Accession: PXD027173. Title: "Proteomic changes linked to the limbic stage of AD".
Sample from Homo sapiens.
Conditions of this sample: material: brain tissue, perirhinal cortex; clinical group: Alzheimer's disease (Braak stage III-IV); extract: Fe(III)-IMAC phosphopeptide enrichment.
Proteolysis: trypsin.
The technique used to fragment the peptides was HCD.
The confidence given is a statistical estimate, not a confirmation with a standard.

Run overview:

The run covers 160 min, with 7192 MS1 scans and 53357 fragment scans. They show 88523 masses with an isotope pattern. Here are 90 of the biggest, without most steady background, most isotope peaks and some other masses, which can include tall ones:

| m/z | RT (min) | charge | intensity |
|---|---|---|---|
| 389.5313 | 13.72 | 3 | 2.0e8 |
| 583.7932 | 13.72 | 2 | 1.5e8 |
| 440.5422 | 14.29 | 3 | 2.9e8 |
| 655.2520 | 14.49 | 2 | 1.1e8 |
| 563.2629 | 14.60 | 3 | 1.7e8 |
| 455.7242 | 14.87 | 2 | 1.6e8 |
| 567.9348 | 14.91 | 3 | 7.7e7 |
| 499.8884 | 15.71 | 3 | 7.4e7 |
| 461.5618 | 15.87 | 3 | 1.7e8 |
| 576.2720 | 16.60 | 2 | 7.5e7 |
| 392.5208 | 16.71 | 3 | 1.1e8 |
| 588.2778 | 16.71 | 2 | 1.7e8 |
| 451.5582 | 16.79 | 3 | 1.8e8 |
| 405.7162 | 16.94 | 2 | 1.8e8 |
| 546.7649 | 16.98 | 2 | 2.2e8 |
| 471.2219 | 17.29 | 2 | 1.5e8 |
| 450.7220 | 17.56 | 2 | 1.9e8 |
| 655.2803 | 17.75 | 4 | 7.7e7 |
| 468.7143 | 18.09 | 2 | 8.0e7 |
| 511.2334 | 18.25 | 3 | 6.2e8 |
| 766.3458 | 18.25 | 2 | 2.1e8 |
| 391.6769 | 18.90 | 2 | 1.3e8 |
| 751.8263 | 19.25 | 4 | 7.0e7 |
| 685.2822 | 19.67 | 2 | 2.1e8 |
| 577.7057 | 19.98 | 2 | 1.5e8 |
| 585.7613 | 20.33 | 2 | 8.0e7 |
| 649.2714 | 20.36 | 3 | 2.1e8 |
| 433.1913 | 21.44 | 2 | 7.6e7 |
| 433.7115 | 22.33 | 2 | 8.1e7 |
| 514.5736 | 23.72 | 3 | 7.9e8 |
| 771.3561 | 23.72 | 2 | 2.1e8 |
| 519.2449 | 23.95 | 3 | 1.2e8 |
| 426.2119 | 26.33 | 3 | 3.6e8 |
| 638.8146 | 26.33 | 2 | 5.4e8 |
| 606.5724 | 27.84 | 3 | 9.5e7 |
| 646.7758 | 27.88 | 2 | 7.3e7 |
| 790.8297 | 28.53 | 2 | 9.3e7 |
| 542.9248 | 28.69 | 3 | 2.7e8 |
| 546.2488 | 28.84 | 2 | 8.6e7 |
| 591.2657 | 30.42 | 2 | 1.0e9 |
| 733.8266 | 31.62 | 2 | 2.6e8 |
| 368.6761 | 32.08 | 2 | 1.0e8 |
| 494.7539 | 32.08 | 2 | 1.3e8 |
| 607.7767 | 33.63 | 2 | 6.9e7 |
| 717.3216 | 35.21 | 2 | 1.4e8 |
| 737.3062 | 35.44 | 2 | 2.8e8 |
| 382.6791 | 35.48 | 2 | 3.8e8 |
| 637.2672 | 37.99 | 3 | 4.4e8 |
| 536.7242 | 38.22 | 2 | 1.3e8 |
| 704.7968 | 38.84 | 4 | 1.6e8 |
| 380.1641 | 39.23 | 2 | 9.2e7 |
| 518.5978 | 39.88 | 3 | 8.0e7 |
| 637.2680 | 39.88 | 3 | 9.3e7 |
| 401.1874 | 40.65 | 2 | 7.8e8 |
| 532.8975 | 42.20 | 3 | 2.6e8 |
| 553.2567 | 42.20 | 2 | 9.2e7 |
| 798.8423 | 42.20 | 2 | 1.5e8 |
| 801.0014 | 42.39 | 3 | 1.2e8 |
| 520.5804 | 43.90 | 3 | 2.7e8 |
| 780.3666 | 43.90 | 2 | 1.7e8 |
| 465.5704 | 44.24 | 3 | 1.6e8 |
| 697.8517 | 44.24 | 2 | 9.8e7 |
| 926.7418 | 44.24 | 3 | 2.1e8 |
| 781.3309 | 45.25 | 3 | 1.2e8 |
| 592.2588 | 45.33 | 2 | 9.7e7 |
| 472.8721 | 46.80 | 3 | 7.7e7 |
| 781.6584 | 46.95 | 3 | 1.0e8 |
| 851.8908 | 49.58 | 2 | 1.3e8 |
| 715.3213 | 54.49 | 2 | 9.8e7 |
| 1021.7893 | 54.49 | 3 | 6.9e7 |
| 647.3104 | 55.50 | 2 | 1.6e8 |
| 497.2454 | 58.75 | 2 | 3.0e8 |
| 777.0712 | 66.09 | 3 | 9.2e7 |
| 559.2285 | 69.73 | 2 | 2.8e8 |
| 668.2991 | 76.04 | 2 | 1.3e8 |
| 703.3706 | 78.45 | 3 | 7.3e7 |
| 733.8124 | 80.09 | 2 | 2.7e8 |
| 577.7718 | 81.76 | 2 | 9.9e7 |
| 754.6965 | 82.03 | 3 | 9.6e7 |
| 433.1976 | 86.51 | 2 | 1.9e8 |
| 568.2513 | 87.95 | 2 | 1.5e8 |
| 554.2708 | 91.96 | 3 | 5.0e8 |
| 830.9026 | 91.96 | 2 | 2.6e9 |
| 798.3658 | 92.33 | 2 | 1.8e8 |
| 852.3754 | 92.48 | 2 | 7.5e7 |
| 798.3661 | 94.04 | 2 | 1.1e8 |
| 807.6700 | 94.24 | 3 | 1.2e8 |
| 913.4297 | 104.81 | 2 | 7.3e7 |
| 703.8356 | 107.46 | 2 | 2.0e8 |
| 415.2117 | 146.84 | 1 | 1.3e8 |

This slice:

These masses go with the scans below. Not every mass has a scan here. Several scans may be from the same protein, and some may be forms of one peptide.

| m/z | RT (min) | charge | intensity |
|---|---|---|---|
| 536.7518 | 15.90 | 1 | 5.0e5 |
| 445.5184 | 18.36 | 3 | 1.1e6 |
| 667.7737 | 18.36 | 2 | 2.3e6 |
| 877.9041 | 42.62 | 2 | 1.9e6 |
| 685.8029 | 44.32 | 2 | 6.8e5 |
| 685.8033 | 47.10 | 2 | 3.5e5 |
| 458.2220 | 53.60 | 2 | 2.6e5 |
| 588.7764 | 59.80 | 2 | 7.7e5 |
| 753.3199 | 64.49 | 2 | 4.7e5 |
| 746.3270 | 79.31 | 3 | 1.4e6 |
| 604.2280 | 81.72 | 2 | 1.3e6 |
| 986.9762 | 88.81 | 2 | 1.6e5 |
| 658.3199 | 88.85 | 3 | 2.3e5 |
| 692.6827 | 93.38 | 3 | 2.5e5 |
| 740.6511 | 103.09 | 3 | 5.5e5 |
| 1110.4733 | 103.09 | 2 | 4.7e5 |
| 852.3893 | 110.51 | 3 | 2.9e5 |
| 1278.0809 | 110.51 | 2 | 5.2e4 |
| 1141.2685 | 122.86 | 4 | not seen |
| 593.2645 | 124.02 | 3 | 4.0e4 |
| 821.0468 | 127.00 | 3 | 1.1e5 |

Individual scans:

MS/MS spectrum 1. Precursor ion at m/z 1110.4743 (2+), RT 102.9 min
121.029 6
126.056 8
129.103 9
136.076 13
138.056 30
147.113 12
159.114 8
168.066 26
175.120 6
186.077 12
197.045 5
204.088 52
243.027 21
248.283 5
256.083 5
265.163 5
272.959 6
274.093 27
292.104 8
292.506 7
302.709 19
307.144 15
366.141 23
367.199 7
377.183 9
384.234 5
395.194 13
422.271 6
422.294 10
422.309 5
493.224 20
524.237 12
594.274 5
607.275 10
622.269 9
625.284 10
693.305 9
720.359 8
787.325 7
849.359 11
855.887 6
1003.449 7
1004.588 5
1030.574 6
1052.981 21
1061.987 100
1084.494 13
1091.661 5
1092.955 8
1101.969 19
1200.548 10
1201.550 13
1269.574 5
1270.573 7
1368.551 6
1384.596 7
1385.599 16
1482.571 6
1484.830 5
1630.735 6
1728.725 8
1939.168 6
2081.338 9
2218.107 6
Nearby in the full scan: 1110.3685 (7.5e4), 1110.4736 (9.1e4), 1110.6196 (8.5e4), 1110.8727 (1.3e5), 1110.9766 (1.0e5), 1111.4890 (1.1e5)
Annotated peaks: 129.103 [y(1)-H2O]; 147.113 [y(1)]; 307.144 [y(2)]; 367.199 [a(4)]; 377.183 [b(4)-H2O]; 395.194 [b(4)]; 493.224 [y(3)]; 524.237 [b(5)]; 607.275 [b(6)-H2O]; 622.269 [y(4)]; 625.284 [b(6)]; 720.359 [b(7)-H2O]; 1101.969 [prec-NH3²⁺]; 1200.548 [y(10)]; 1201.550 [y(10) 13C]; 1269.574 [y(11)-H3PO4]; 1270.573 [y(11)-H3PO4 13C]; 1384.596 [y(12)-H3PO4]; 1482.571 [y(12)]
Peptide: [-17.0265]-QPSVETLDS[+79.9663]PTGSHVEWC[+57.0215]K
Posterior probability: 95%
Protein: Phosphatidylinositol-3-phosphate phosphatase MTMR1 (MTMR1, Q13613)

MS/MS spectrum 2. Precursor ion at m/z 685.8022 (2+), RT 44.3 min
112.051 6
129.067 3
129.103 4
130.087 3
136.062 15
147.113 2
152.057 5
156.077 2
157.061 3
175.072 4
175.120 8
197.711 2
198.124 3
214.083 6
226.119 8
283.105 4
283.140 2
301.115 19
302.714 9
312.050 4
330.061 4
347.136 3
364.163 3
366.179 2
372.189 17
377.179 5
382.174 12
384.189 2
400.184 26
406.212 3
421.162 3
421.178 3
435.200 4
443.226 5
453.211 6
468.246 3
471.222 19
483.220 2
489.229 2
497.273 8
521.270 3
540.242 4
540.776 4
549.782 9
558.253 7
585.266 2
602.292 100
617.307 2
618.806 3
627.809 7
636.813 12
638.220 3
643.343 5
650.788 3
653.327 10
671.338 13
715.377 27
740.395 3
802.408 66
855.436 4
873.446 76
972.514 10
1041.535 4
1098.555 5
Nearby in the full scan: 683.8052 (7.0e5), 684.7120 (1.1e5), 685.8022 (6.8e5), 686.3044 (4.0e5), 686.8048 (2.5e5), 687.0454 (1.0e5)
Annotated peaks: 157.061 [b(2)-H2O]; 175.072 [b(2)]; 175.120 [y(1)]; 198.124 [internal PQ-CO]; 214.083 [b(3)-H2O]; 226.119 [internal PQ]; 301.115 [b(4)-H3PO4]; 377.179 [y(3)]; 400.184 [b(5)-H3PO4]; 471.222 [b(6)-H3PO4]; 521.270 [y(10)-H3PO4²⁺]; 549.782 [y(11)-H3PO4²⁺]; 558.253 [b(7)-H3PO4]; 585.266 [y(5)-NH3]; 602.292 [y(5)]; 636.813 [prec-H3PO4²⁺]; 638.220 [b(7)-H2O]; 671.338 [b(8)-H3PO4]; 715.377 [y(6)]; 802.408 [y(7)]; 855.436 [y(8)-H2O]; 873.446 [y(8)]; 972.514 [y(9)]; 1041.535 [y(10)-H3PO4]; 1098.555 [y(11)-H3PO4]
Peptide: SSGS[+79.9663]VASLPQSDR
Posterior probability: 99%
Protein: CLIP-associating protein 2 (CLASP2, O75122)

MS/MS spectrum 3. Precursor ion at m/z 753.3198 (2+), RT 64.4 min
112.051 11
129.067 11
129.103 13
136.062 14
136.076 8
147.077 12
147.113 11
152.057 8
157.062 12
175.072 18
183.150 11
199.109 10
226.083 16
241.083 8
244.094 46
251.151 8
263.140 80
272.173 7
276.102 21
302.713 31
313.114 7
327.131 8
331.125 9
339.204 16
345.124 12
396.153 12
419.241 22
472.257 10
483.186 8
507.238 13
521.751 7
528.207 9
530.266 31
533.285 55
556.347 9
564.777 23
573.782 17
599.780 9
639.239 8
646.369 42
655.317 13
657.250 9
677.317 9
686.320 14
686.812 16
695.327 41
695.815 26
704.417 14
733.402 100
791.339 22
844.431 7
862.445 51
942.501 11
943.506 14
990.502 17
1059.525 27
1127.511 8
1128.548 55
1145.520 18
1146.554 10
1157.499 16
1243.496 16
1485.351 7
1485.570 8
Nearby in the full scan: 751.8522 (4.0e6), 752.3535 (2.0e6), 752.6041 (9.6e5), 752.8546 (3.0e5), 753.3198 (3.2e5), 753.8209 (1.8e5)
Annotated peaks: 147.077 [a(2)]; 157.062 [b(2)-H2O]; 175.072 [b(2)]; 244.094 [b(3)-H2O]; 263.140 [y(2)]; 331.125 [b(4)-H2O]; 419.241 [y(3)]; 530.266 [y(9)-H3PO4²⁺]; 533.285 [y(4)]; 573.782 [y(10)-H3PO4²⁺]; 646.369 [y(5)]; 733.402 [y(6)]; 844.431 [y(7)-H2O]; 862.445 [y(7)]; 990.502 [y(8)]; 1059.525 [y(9)-H3PO4]; 1145.520 [b(11)-H3PO4]; 1146.554 [y(10)-H3PO4]; 1157.499 [y(9)]; 1243.496 [b(11)]
Peptide: SSSSS[+79.9663]QESLNRPF
Posterior probability: 99%
Protein: CLIP-associating protein 2 (CLASP2, O75122)

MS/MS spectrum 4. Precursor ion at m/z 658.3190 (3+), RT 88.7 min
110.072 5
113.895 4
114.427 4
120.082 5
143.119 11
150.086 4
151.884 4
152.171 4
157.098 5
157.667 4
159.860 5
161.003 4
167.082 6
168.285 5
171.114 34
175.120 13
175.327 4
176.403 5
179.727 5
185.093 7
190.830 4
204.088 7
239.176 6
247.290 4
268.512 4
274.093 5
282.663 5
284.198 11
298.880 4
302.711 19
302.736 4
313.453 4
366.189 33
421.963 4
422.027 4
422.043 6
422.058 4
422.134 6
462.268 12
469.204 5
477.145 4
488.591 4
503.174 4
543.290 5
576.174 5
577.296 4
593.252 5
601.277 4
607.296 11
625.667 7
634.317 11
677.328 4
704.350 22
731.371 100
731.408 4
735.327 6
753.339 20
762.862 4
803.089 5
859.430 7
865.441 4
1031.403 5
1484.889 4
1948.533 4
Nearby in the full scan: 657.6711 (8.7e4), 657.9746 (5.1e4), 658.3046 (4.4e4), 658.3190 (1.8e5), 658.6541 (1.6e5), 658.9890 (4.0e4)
Annotated peaks: 143.119 [a(2)]; 157.098 [internal PS-CO]; 167.082 [internal PS-H2O]; 171.114 [b(2)]; 175.120 [y(1)]; 185.093 [internal PS]; 284.198 [b(3)]; 366.189 [y(7)²⁺]; 462.268 [y(4)]; 577.296 [y(5)]; 607.296 [y(12)-H3PO4²⁺]; 625.667 [prec-H3PO4³⁺]; 634.317 [y(6)]; 704.350 [y(14)-H3PO4²⁺]; 731.371 [y(7)]; 731.408 [b(8)-H3PO4]; 753.339 [y(14)²⁺]; 859.430 [y(8)]
Peptide: VALPSPPS[+79.9663]PSTQPGDSSLR
Posterior probability: 85%
Other candidates: VALPSPPSPS[+79.9663]TQPGDSSLR, 10%
Protein: VPS10 domain-containing receptor SorCS1 (SORCS1, Q8WY21)

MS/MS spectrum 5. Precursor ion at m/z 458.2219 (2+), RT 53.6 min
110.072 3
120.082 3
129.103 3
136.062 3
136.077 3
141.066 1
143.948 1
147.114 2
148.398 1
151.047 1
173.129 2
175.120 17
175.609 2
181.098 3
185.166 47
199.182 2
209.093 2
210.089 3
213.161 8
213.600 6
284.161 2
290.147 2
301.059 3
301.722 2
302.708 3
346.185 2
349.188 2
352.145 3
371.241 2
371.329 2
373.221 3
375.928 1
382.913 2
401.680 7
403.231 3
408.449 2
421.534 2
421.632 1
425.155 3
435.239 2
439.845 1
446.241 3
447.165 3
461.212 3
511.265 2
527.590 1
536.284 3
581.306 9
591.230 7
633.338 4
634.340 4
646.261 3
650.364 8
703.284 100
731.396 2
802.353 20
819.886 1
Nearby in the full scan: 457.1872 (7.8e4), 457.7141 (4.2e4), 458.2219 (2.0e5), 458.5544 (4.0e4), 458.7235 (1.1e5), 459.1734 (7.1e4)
Annotated peaks: 136.077 [immonium Y]; 175.120 [y(1)]; 185.166 [a(2)]; 213.161 [b(2)]; 290.147 [y(2)]; 301.059 [internal GY[+79.9663]]; 352.145 [y(5)²⁺]; 401.680 [y(6)²⁺]; 403.231 [y(3)]; 646.261 [y(4)]; 703.284 [y(5)]; 802.353 [y(6)]
Peptide: LVGY[+79.9663]LDR
Posterior probability: 99%
Protein: Prosaposin (PSAP, P07602)

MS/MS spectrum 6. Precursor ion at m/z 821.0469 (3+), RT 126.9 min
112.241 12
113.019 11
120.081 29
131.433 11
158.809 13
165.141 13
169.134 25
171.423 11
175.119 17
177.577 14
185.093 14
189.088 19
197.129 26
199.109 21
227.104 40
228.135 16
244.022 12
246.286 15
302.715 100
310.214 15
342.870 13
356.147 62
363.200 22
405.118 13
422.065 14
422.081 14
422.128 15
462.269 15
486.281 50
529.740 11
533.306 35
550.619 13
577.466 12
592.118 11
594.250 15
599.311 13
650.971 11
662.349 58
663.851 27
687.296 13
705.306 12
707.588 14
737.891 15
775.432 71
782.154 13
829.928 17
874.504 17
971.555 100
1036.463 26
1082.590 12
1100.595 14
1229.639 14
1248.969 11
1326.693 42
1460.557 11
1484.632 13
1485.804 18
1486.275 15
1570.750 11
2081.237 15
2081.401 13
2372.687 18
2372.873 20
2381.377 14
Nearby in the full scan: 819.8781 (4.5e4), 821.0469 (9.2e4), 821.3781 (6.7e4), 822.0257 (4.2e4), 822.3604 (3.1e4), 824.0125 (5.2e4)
Annotated peaks: 120.081 [immonium F]; 169.134 [internal PV-CO]; 175.119 [y(1)]; 185.093 [internal PS]; 189.088 [b(2)]; 197.129 [internal PV]; 199.109 [internal PE-CO]; 227.104 [internal PE]; 310.214 [internal PVL]; 356.147 [internal PEE]; 363.200 [y(3)]; 462.269 [y(4)]; 486.281 [y(9)²⁺]; 533.306 [y(5)]; 662.349 [y(6)]; 663.851 [y(12)²⁺]; 687.296 [internal PSFPEE]; 705.306 [b(8)-H3PO4]; 775.432 [y(7)]; 874.504 [y(8)]; 971.555 [y(9)]; 1036.463 [b(11)-H3PO4]; 1082.590 [y(10)-H2O]; 1100.595 [y(10)]; 1229.639 [y(11)]; 1326.693 [y(12)]
Peptide: STSSSSVS[+79.9663]PSFPEEPVLEAVSTR at M+1
Posterior probability: 40%
Other candidates: STSSS[+79.9663]SVSPSFPEEPVLEAVSTR at M+1, 15%; STSSSS[+79.9663]VSPSFPEEPVLEAVSTR at M+1, 15%; STS[+79.9663]SSSVSPSFPEEPVLEAVSTR at M+1, 10%
Protein: Protein spire homolog 1 (SPIRE1, Q08AE8), if the peptide is right

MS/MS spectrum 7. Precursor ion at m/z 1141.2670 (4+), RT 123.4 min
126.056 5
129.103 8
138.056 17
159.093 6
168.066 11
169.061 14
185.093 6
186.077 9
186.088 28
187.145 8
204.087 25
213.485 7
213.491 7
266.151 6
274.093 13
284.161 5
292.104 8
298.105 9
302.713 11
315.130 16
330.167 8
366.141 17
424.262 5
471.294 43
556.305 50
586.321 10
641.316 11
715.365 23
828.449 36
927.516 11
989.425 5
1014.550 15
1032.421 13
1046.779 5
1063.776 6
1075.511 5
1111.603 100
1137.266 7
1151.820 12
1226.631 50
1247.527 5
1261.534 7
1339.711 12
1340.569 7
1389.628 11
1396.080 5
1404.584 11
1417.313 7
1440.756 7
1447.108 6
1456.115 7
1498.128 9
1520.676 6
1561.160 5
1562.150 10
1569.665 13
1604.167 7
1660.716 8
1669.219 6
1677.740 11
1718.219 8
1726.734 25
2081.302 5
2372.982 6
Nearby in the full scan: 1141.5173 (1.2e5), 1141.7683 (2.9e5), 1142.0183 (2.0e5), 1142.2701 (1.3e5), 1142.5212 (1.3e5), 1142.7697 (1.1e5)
Annotated peaks: 129.103 [y(1)-H2O]; 159.093 [immonium W]; 169.061 [b(2)-NH3]; 185.093 [internal PS]; 186.088 [b(2)]; 266.151 [internal PSV-H2O]; 284.161 [internal PSV]; 298.105 [b(3)-NH3]; 315.130 [b(3)]; 330.167 [internal TLD]; 471.294 [y(4)]; 556.305 [y(10)²⁺]; 586.321 [y(5)]; 641.316 [internal PSVLED]; 715.365 [y(6)]; 828.449 [y(7)]; 927.516 [y(8)]; 1014.550 [y(9)]; 1111.603 [y(10)]; 1226.631 [y(11)]; 1339.711 [y(12)]; 1440.756 [y(13)]
Peptide: GQEPNDTNQYLKPPSRPS[+79.9663]PDSSESDWETLDPSVLEDPNLK
Posterior probability: 45%
Other candidates: GQEPNDTNQYLKPPS[+79.9663]RPSPDSSESDWETLDPSVLEDPNLK, 10%; GQEPNDT[+79.9663]NQYLKPPSRPSPDSSESDWETLDPSVLEDPNLK, 10%; GQEPNDTNQYLKPPSRPSPDSS[+79.9663]ESDWETLDPSVLEDPNLK, 10%
Protein: Late secretory pathway protein AVL9 homolog (AVL9, Q8NBF6), if the peptide is right

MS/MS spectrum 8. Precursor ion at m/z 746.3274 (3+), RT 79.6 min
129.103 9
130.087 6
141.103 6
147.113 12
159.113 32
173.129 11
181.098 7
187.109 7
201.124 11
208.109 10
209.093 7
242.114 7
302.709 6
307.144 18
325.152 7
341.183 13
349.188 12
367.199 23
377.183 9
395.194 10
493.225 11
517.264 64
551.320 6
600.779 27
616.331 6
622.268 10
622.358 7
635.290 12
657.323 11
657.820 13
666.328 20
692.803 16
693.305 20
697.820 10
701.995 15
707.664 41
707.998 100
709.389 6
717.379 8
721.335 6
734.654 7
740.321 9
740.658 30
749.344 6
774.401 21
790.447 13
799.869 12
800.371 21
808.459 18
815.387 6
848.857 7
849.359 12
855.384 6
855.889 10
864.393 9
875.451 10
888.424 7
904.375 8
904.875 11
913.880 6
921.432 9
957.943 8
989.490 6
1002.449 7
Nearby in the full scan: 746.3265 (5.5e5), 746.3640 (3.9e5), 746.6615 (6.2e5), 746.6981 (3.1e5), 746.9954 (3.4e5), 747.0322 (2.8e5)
Compared with scan 1, this peptide measures about 17.03 Da heavier. Shared peaks include scan 1's y(1), y(2), y(3) and y(4).
Annotated peaks: 129.103 [y(1)-H2O]; 130.087 [y(1)-NH3]; 147.113 [y(1)]; 208.109 [b(2)-H2O]; 209.093 [b(2)-NH3]; 307.144 [y(2)]; 395.194 [b(4)-NH3]; 493.225 [y(3)]; 600.779 [y(10)²⁺]; 622.268 [y(4)]; 635.290 [y(11)-H3PO4²⁺]; 692.803 [y(12)-H3PO4²⁺]; 693.305 [y(12)-H3PO4²⁺ 13C]; 721.335 [y(5)]; 740.321 [prec-H2O³⁺]; 740.658 [prec-NH3³⁺]; 749.344 [y(13)-H3PO4²⁺]; 799.869 [y(14)-H3PO4²⁺]; 800.371 [y(14)-H3PO4²⁺ 13C]; 848.857 [y(14)²⁺]; 849.359 [y(14)²⁺ 13C]; 864.393 [y(15)-H3PO4²⁺]; 904.375 [y(15)-H2O²⁺]; 904.875 [y(15)-NH3²⁺]; 1002.449 [y(8)]
Peptide: QPSVETLDS[+79.9663]PTGSHVEWC[+57.0215]K
Posterior probability: 98%
Protein: Phosphatidylinositol-3-phosphate phosphatase MTMR1 (MTMR1, Q13613)

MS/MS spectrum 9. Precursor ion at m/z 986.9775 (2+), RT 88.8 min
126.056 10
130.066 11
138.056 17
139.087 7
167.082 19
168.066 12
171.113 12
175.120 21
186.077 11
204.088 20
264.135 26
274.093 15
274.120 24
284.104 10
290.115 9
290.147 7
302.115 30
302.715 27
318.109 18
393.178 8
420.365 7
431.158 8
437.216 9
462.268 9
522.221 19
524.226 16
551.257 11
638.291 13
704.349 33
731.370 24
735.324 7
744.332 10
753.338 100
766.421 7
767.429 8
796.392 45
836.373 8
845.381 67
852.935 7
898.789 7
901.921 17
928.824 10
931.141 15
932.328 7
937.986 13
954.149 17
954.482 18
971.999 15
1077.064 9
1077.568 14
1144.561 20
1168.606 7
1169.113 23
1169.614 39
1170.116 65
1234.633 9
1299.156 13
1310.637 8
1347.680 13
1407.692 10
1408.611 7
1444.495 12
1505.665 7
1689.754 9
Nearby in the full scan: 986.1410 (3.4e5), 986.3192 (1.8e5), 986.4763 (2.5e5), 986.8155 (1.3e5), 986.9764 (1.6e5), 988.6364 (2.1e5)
The same neutral mass as scan 4, in a different charge state and at about the same time. Recurring here: that scan's b(2), y(1), y(4), y(7) and y(14)²⁺.
Annotated peaks: 171.113 [b(2)]; 175.120 [y(1)]; 462.268 [y(4)]; 704.349 [y(14)-H3PO4²⁺]; 731.370 [y(7)]; 744.332 [y(14)-H2O²⁺]; 753.338 [y(14)²⁺]; 796.392 [y(16)-H3PO4²⁺]; 836.373 [y(16)-H2O²⁺]; 845.381 [y(16)²⁺]; 852.935 [y(17)-H3PO4²⁺]; 901.921 [y(17)²⁺]; 937.986 [prec-H3PO4²⁺]; 1144.561 [y(11)]; 1310.637 [y(13)-H3PO4]; 1407.692 [y(14)-H3PO4]; 1408.611 [y(13)]; 1505.665 [y(14)]; 1689.754 [y(16)]
Peptide: VALPSPPS[+79.9663]PSTQPGDSSLR
Posterior probability: 85%
Protein: VPS10 domain-containing receptor SorCS1 (SORCS1, Q8WY21)

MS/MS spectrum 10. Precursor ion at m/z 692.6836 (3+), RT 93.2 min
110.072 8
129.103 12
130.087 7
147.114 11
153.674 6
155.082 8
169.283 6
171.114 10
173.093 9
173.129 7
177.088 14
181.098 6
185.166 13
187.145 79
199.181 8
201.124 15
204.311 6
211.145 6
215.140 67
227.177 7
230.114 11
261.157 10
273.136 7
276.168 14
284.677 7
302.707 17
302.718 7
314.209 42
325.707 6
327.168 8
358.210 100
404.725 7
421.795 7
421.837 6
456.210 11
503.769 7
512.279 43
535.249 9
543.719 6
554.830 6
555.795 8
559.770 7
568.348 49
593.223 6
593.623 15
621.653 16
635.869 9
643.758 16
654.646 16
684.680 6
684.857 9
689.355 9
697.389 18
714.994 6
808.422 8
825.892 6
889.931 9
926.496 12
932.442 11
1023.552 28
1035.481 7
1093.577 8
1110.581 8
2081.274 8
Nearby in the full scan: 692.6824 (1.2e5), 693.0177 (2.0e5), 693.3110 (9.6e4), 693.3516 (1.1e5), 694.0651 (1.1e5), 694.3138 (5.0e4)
Annotated peaks: 129.103 [y(1)-H2O]; 130.087 [y(1)-NH3]; 147.114 [y(1)]; 155.082 [internal PG]; 173.129 [internal LS-CO]; 187.145 [a(2)]; 201.124 [internal LS]; 211.145 [internal PL]; 215.140 [b(2)]; 230.114 [internal TQ]; 261.157 [y(3)]; 284.677 [y(6)²⁺]; 314.209 [b(3)]; 327.168 [internal PTQ]; 358.210 [y(4)]; 456.210 [internal PTQE]; 503.769 [y(10)-NH3²⁺]; 512.279 [y(10)²⁺]; 555.795 [y(11)²⁺]; 568.348 [y(6)]; 689.355 [y(14)-H3PO4²⁺]; 697.389 [y(7)]; 808.422 [y(8)-NH3]; 926.496 [y(9)]; 1023.552 [y(10)]; 1035.481 [b(10)-H2O]; 1110.581 [y(11)]
Peptide: TLVLSSS[+79.9663]PTSPTQEPLPGGK
Posterior probability: 90%
Protein: Rab-3A-interacting protein (RAB3IP, Q96QF0)

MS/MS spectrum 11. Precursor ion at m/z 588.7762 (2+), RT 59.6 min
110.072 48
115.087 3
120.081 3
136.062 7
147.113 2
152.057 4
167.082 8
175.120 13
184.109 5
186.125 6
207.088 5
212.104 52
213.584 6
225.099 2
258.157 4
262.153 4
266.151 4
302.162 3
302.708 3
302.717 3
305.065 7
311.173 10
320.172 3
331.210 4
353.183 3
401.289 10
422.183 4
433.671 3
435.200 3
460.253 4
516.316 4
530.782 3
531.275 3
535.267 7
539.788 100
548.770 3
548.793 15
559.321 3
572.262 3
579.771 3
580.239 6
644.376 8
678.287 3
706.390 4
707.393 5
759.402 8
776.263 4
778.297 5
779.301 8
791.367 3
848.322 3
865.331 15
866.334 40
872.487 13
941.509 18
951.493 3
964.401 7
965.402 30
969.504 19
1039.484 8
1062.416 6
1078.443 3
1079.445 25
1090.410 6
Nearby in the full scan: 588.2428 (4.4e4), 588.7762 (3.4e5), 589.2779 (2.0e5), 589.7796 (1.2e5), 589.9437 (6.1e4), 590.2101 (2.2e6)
Annotated peaks: 110.072 [immonium H]; 175.120 [y(1)]; 207.088 [b(2)-H3PO4]; 305.065 [b(2)]; 320.172 [b(3)-H3PO4]; 401.289 [y(3)]; 435.200 [b(4)-H3PO4]; 516.316 [y(4)]; 539.788 [prec-H3PO4²⁺]; 579.771 [prec-H2O²⁺]; 644.376 [y(5)]; 678.287 [b(6)-H3PO4]; 759.402 [y(6)]; 776.263 [b(6)]; 791.367 [b(7)-H3PO4]; 872.487 [y(7)]; 941.509 [y(8)-H3PO4]; 1039.484 [y(8)]
Peptide: HS[+79.9663]LDQDLLR
Posterior probability: 99%
Protein: Isoform 2 of Serine/threonine-protein kinase TAO2 (TAOK2, Q9UL54-2) (or a close relative)

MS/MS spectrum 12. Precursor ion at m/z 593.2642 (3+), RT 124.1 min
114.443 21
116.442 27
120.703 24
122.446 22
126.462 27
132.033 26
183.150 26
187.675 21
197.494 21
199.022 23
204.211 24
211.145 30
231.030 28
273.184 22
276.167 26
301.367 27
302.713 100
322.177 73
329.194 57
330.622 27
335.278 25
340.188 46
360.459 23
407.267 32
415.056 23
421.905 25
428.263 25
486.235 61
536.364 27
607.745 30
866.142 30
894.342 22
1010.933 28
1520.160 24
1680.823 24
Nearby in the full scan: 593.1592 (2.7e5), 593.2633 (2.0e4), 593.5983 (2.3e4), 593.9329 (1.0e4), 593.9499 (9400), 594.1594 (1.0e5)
Annotated peaks: no ion series assigned
Peptide: none found

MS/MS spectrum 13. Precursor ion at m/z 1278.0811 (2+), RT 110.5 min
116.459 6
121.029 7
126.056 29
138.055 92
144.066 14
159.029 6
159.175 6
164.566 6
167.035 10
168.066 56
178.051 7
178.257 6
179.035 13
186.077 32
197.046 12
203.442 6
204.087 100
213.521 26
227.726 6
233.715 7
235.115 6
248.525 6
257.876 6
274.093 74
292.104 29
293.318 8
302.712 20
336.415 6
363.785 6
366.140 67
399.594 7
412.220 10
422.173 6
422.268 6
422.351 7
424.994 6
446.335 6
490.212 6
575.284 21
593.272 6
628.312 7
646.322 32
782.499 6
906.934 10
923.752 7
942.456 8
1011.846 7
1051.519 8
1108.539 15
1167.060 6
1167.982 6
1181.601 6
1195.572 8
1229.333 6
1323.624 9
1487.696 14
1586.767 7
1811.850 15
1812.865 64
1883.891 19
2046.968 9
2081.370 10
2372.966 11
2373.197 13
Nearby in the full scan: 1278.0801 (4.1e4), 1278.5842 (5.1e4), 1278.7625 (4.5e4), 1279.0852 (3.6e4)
Annotated peaks: 412.220 [b(5)-H3PO4]; 575.284 [b(6)-H3PO4]; 646.322 [b(7)-H3PO4]; 1051.519 [y(10)]; 1108.539 [y(11)]; 1195.572 [y(12)]; 1323.624 [y(14)]; 1811.850 [y(18)]
Peptide: S[+79.9663]TGALYAPEVYGASGPGYGISQSSR
Posterior probability: 90%
Protein: CLIP-associating protein 2 (CLASP2, O75122)

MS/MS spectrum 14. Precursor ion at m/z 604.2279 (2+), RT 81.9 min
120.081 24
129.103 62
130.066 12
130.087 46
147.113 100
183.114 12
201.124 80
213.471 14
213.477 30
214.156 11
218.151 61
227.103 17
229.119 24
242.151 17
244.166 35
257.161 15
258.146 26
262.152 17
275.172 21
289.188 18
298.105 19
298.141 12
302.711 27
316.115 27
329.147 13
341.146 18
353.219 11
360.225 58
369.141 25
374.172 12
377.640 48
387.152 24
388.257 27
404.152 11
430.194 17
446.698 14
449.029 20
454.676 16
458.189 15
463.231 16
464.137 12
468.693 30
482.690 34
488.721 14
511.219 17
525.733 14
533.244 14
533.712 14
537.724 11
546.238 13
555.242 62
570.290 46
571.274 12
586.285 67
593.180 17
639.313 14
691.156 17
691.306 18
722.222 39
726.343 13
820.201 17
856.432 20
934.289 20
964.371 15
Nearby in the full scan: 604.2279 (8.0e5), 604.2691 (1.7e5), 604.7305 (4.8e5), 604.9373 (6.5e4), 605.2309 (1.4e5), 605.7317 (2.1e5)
Annotated peaks: no ion series assigned
Peptide: unassigned

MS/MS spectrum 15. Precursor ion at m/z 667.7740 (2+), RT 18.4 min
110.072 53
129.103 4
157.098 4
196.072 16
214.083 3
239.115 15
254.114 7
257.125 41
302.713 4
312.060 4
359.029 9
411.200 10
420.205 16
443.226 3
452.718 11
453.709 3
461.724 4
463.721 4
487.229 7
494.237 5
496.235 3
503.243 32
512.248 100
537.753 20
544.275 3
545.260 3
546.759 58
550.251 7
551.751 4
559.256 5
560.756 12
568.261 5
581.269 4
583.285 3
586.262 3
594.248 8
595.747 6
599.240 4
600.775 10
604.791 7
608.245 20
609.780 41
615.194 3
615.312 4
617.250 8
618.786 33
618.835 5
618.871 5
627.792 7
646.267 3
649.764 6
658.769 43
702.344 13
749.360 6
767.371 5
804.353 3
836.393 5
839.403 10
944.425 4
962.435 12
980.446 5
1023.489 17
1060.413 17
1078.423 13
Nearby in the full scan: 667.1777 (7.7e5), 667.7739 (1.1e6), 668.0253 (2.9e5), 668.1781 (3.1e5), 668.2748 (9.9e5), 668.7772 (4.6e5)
Annotated peaks: 110.072 [immonium H]; 214.083 [b(3)-H3PO4]; 239.115 [y(2)-H2O]; 257.125 [y(2)]; 312.060 [b(3)]; 411.200 [y(8)-H2O²⁺]; 420.205 [y(8)²⁺]; 443.226 [y(4)]; 463.721 [y(9)²⁺]; 503.243 [y(10)-H2O²⁺]; 512.248 [y(10)²⁺]; 544.275 [y(5)]; 546.759 [y(11)-H3PO4²⁺]; 559.256 [b(12)-H3PO4²⁺]; 581.269 [internal PSHSAT]; 595.747 [y(11)²⁺]; 599.240 [b(12)-H2O²⁺]; 608.245 [b(12)²⁺]; 615.194 [b(6)-H2O]; 615.312 [y(6)]; 618.786 [prec-H3PO4²⁺]; 658.769 [prec-H2O²⁺]; 702.344 [y(7)]; 839.403 [y(8)]; 980.446 [b(11)-H3PO4]; 1023.489 [y(10)]; 1060.413 [b(11)-H2O]; 1078.423 [b(11)]
Peptide: GSS[+79.9663]PSHSATSVHT
Posterior probability: 99%
Protein: Phosphatidylinositol-3-phosphate phosphatase MTMR1 (MTMR1, Q13613)

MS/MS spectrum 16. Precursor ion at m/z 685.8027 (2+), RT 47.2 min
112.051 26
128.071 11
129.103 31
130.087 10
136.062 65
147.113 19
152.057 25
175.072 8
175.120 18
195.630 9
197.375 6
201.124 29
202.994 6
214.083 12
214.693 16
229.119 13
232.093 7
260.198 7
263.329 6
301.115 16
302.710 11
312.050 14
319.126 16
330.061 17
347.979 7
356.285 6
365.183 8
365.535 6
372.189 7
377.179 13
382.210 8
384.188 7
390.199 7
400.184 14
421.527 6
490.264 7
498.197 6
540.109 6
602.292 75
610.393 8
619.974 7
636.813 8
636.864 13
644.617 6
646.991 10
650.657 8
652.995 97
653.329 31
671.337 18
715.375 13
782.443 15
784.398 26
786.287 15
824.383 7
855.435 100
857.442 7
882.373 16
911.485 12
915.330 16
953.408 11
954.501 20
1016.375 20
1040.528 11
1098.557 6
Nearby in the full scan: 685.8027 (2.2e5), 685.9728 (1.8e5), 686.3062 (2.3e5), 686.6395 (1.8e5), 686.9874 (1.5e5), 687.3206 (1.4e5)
Same precursor as scan 2, but 3 min later. A modification may sit on another residue here, which would move the fragments between the two sites. Recurring here: scan 2's b(2), y(1), y(3), y(5) and y(6).
Annotated peaks: 175.072 [b(2)]; 175.120 [y(1)]; 214.083 [b(3)-H2O]; 232.093 [b(3)]; 301.115 [b(4)-H2O]; 319.126 [b(4)]; 377.179 [y(3)]; 400.184 [b(5)-H2O]; 602.292 [y(5)]; 636.813 [prec-H3PO4²⁺]; 671.337 [b(8)-H3PO4]; 715.375 [y(6)]; 784.398 [y(7)-H3PO4]; 855.435 [y(8)-H3PO4]; 882.373 [y(7)]; 953.408 [y(8)]; 954.501 [y(9)-H3PO4]; 1098.557 [y(11)-H3PO4]
Peptide: SSGSVAS[+79.9663]LPQSDR
Posterior probability: 99%
Protein: CLIP-associating protein 2 (CLASP2, O75122)

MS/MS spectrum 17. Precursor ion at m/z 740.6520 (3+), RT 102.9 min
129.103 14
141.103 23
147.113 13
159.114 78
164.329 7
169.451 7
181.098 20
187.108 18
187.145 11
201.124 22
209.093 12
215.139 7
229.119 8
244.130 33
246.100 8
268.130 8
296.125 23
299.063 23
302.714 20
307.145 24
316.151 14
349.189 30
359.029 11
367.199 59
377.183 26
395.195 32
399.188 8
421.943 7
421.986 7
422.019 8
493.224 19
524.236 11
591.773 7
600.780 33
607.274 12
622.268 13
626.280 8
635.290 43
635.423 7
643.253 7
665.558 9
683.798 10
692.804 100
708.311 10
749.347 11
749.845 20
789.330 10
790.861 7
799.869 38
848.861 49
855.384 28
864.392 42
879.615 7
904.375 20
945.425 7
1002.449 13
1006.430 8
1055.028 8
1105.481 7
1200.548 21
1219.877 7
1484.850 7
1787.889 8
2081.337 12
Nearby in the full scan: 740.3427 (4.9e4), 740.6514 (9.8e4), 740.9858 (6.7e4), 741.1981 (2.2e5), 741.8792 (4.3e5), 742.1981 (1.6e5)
The same neutral mass as scan 1, at another charge and at about the same time. The peaks in common include scan 1's b(4), b(5), y(1), y(2), y(3), y(4) and y(10).
Annotated peaks: 129.103 [y(1)-H2O]; 147.113 [y(1)]; 159.114 [internal SV-CO]; 181.098 [a(2)]; 187.108 [internal SV]; 187.145 [internal TL-CO]; 201.124 [internal VE-CO]; 209.093 [b(2)]; 215.139 [internal TL]; 229.119 [internal VE]; 268.130 [a(3)]; 296.125 [b(3)]; 307.145 [y(2)]; 316.151 [internal SVE]; 367.199 [a(4)]; 377.183 [b(4)-H2O]; 395.195 [b(4)]; 493.224 [y(3)]; 524.236 [b(5)]; 591.773 [y(10)-H2O²⁺]; 600.780 [y(10)²⁺]; 607.274 [b(6)-H2O]; 622.268 [y(4)]; 635.290 [y(11)-H3PO4²⁺]; 692.804 [y(12)-H3PO4²⁺]; 749.347 [y(13)-H3PO4²⁺]; 749.845 [y(13)-H3PO4²⁺ 13C]; 789.330 [y(13)-H2O²⁺]; 799.869 [y(14)-H3PO4²⁺]; 848.861 [y(14)²⁺]; 864.392 [y(15)-H3PO4²⁺]; 904.375 [y(15)-H2O²⁺]; 945.425 [y(7)]; 1002.449 [y(8)]; 1006.430 [y(17)²⁺]; 1200.548 [y(10)]
Peptide: [-17.0265]-QPSVETLDS[+79.9663]PTGSHVEWC[+57.0215]K
Posterior probability: 99%
Protein: Phosphatidylinositol-3-phosphate phosphatase MTMR1 (MTMR1, Q13613)

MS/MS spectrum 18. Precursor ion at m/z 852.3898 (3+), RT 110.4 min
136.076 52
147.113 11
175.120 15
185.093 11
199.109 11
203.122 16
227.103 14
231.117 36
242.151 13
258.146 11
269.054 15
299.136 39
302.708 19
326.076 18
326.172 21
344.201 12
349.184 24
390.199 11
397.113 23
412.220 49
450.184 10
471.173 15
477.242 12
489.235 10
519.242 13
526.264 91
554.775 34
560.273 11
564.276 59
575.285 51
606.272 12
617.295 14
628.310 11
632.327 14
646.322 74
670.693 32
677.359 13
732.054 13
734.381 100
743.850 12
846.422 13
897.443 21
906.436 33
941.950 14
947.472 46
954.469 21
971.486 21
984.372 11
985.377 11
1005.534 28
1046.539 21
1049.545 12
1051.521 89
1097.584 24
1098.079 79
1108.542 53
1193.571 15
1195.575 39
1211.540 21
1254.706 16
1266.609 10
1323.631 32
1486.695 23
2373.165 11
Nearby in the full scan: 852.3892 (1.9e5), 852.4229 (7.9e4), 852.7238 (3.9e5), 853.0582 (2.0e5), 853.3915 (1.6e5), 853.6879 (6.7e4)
The same neutral mass as scan 13, in a different charge state and at about the same time. A modification may sit on another residue here, which would move the fragments between the two sites. Recurring here: scan 13's y(10), y(11), y(12) and y(14).
Annotated peaks: 136.076 [immonium Y]; 175.120 [y(1)]; 199.109 [internal PE-CO]; 227.103 [internal PE]; 242.151 [internal GAL]; 258.146 [internal GIS]; 269.054 [b(2)]; 299.136 [b(4)-H3PO4]; 326.076 [b(3)]; 326.172 [internal PEV]; 349.184 [y(3)]; 397.113 [b(4)]; 412.220 [b(5)-H3PO4]; 477.242 [y(4)]; 489.235 [internal PEVY]; 526.264 [y(10)²⁺]; 554.775 [y(11)²⁺]; 564.276 [y(5)]; 575.285 [b(6)-H3PO4]; 617.295 [internal PEVYGA]; 646.322 [b(7)-H3PO4]; 677.359 [y(6)]; 734.381 [y(7)]; 743.850 [y(15)²⁺]; 897.443 [y(8)]; 906.436 [y(18)²⁺]; 941.950 [y(19)²⁺]; 954.469 [y(9)]; 971.486 [b(10)-H3PO4]; 1051.521 [y(10)]; 1108.542 [y(11)]; 1195.575 [y(12)]; 1266.609 [y(13)]; 1323.631 [y(14)]; 1486.695 [y(15)]
Peptide: ST[+79.9663]GALYAPEVYGASGPGYGISQSSR
Posterior probability: 55%
Other candidates: S[+79.9663]TGALYAPEVYGASGPGYGISQSSR, 45%
Protein: CLIP-associating protein 2 (CLASP2, O75122)

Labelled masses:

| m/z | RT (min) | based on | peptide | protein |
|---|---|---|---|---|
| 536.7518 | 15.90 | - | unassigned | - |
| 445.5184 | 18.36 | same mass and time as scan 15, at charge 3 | GSS[+79.9663]PSHSATSVHT | MTMR1 |
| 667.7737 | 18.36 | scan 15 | GSS[+79.9663]PSHSATSVHT | MTMR1 |
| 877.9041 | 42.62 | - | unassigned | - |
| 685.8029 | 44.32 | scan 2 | SSGS[+79.9663]VASLPQSDR | CLASP2 |
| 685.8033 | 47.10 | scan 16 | SSGSVAS[+79.9663]LPQSDR | CLASP2 |
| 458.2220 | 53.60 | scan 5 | LVGY[+79.9663]LDR | PSAP |
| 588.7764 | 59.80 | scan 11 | HS[+79.9663]LDQDLLR | TAOK2 (or a close relative) |
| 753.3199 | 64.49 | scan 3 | SSSSS[+79.9663]QESLNRPF | CLASP2 |
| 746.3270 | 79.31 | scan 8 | QPSVETLDS[+79.9663]PTGSHVEWC[+57.0215]K | MTMR1 |
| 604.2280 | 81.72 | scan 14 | unassigned | - |
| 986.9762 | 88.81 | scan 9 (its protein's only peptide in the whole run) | VALPSPPS[+79.9663]PSTQPGDSSLR | SORCS1 (rests on one peptide) |
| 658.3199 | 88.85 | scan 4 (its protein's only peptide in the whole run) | VALPSPPS[+79.9663]PSTQPGDSSLR (site uncertain) | SORCS1 (rests on one peptide) |
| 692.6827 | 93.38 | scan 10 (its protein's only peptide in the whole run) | TLVLSSS[+79.9663]PTSPTQEPLPGGK | RAB3IP (rests on one peptide) |
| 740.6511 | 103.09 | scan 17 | [-17.0265]-QPSVETLDS[+79.9663]PTGSHVEWC[+57.0215]K | MTMR1 |
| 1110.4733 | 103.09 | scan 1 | [-17.0265]-QPSVETLDS[+79.9663]PTGSHVEWC[+57.0215]K | MTMR1 |
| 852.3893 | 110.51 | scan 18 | ST[+79.9663]GALYAPEVYGASGPGYGISQSSR (site uncertain) | CLASP2 |
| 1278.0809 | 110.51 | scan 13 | S[+79.9663]TGALYAPEVYGASGPGYGISQSSR | CLASP2 |
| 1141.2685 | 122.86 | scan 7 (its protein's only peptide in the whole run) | GQEPNDTNQYLKPPSRPS[+79.9663]PDSSESDWETLDPSVLEDPNLK (only a guess) | AVL9, if the peptide is right (rests on one peptide) |
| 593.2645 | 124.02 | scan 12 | unassigned | - |
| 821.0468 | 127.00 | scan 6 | STSSSSVS[+79.9663]PSFPEEPVLEAVSTR at M+1 (only a guess) | SPIRE1, if the peptide is right |

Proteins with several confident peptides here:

- Scans 1, 8, 15 and 17: 2 peptides of Phosphatidylinositol-3-phosphate phosphatase MTMR1 (MTMR1, Q13613). These scans cover residues 41-59 and 651-663 of its 665 residues.
- Scans 2, 3, 13, 16 and 18: 3 peptides of CLIP-associating protein 2 (CLASP2, O75122). These scans cover residues 310-335 and 557-581 of its 1294 residues.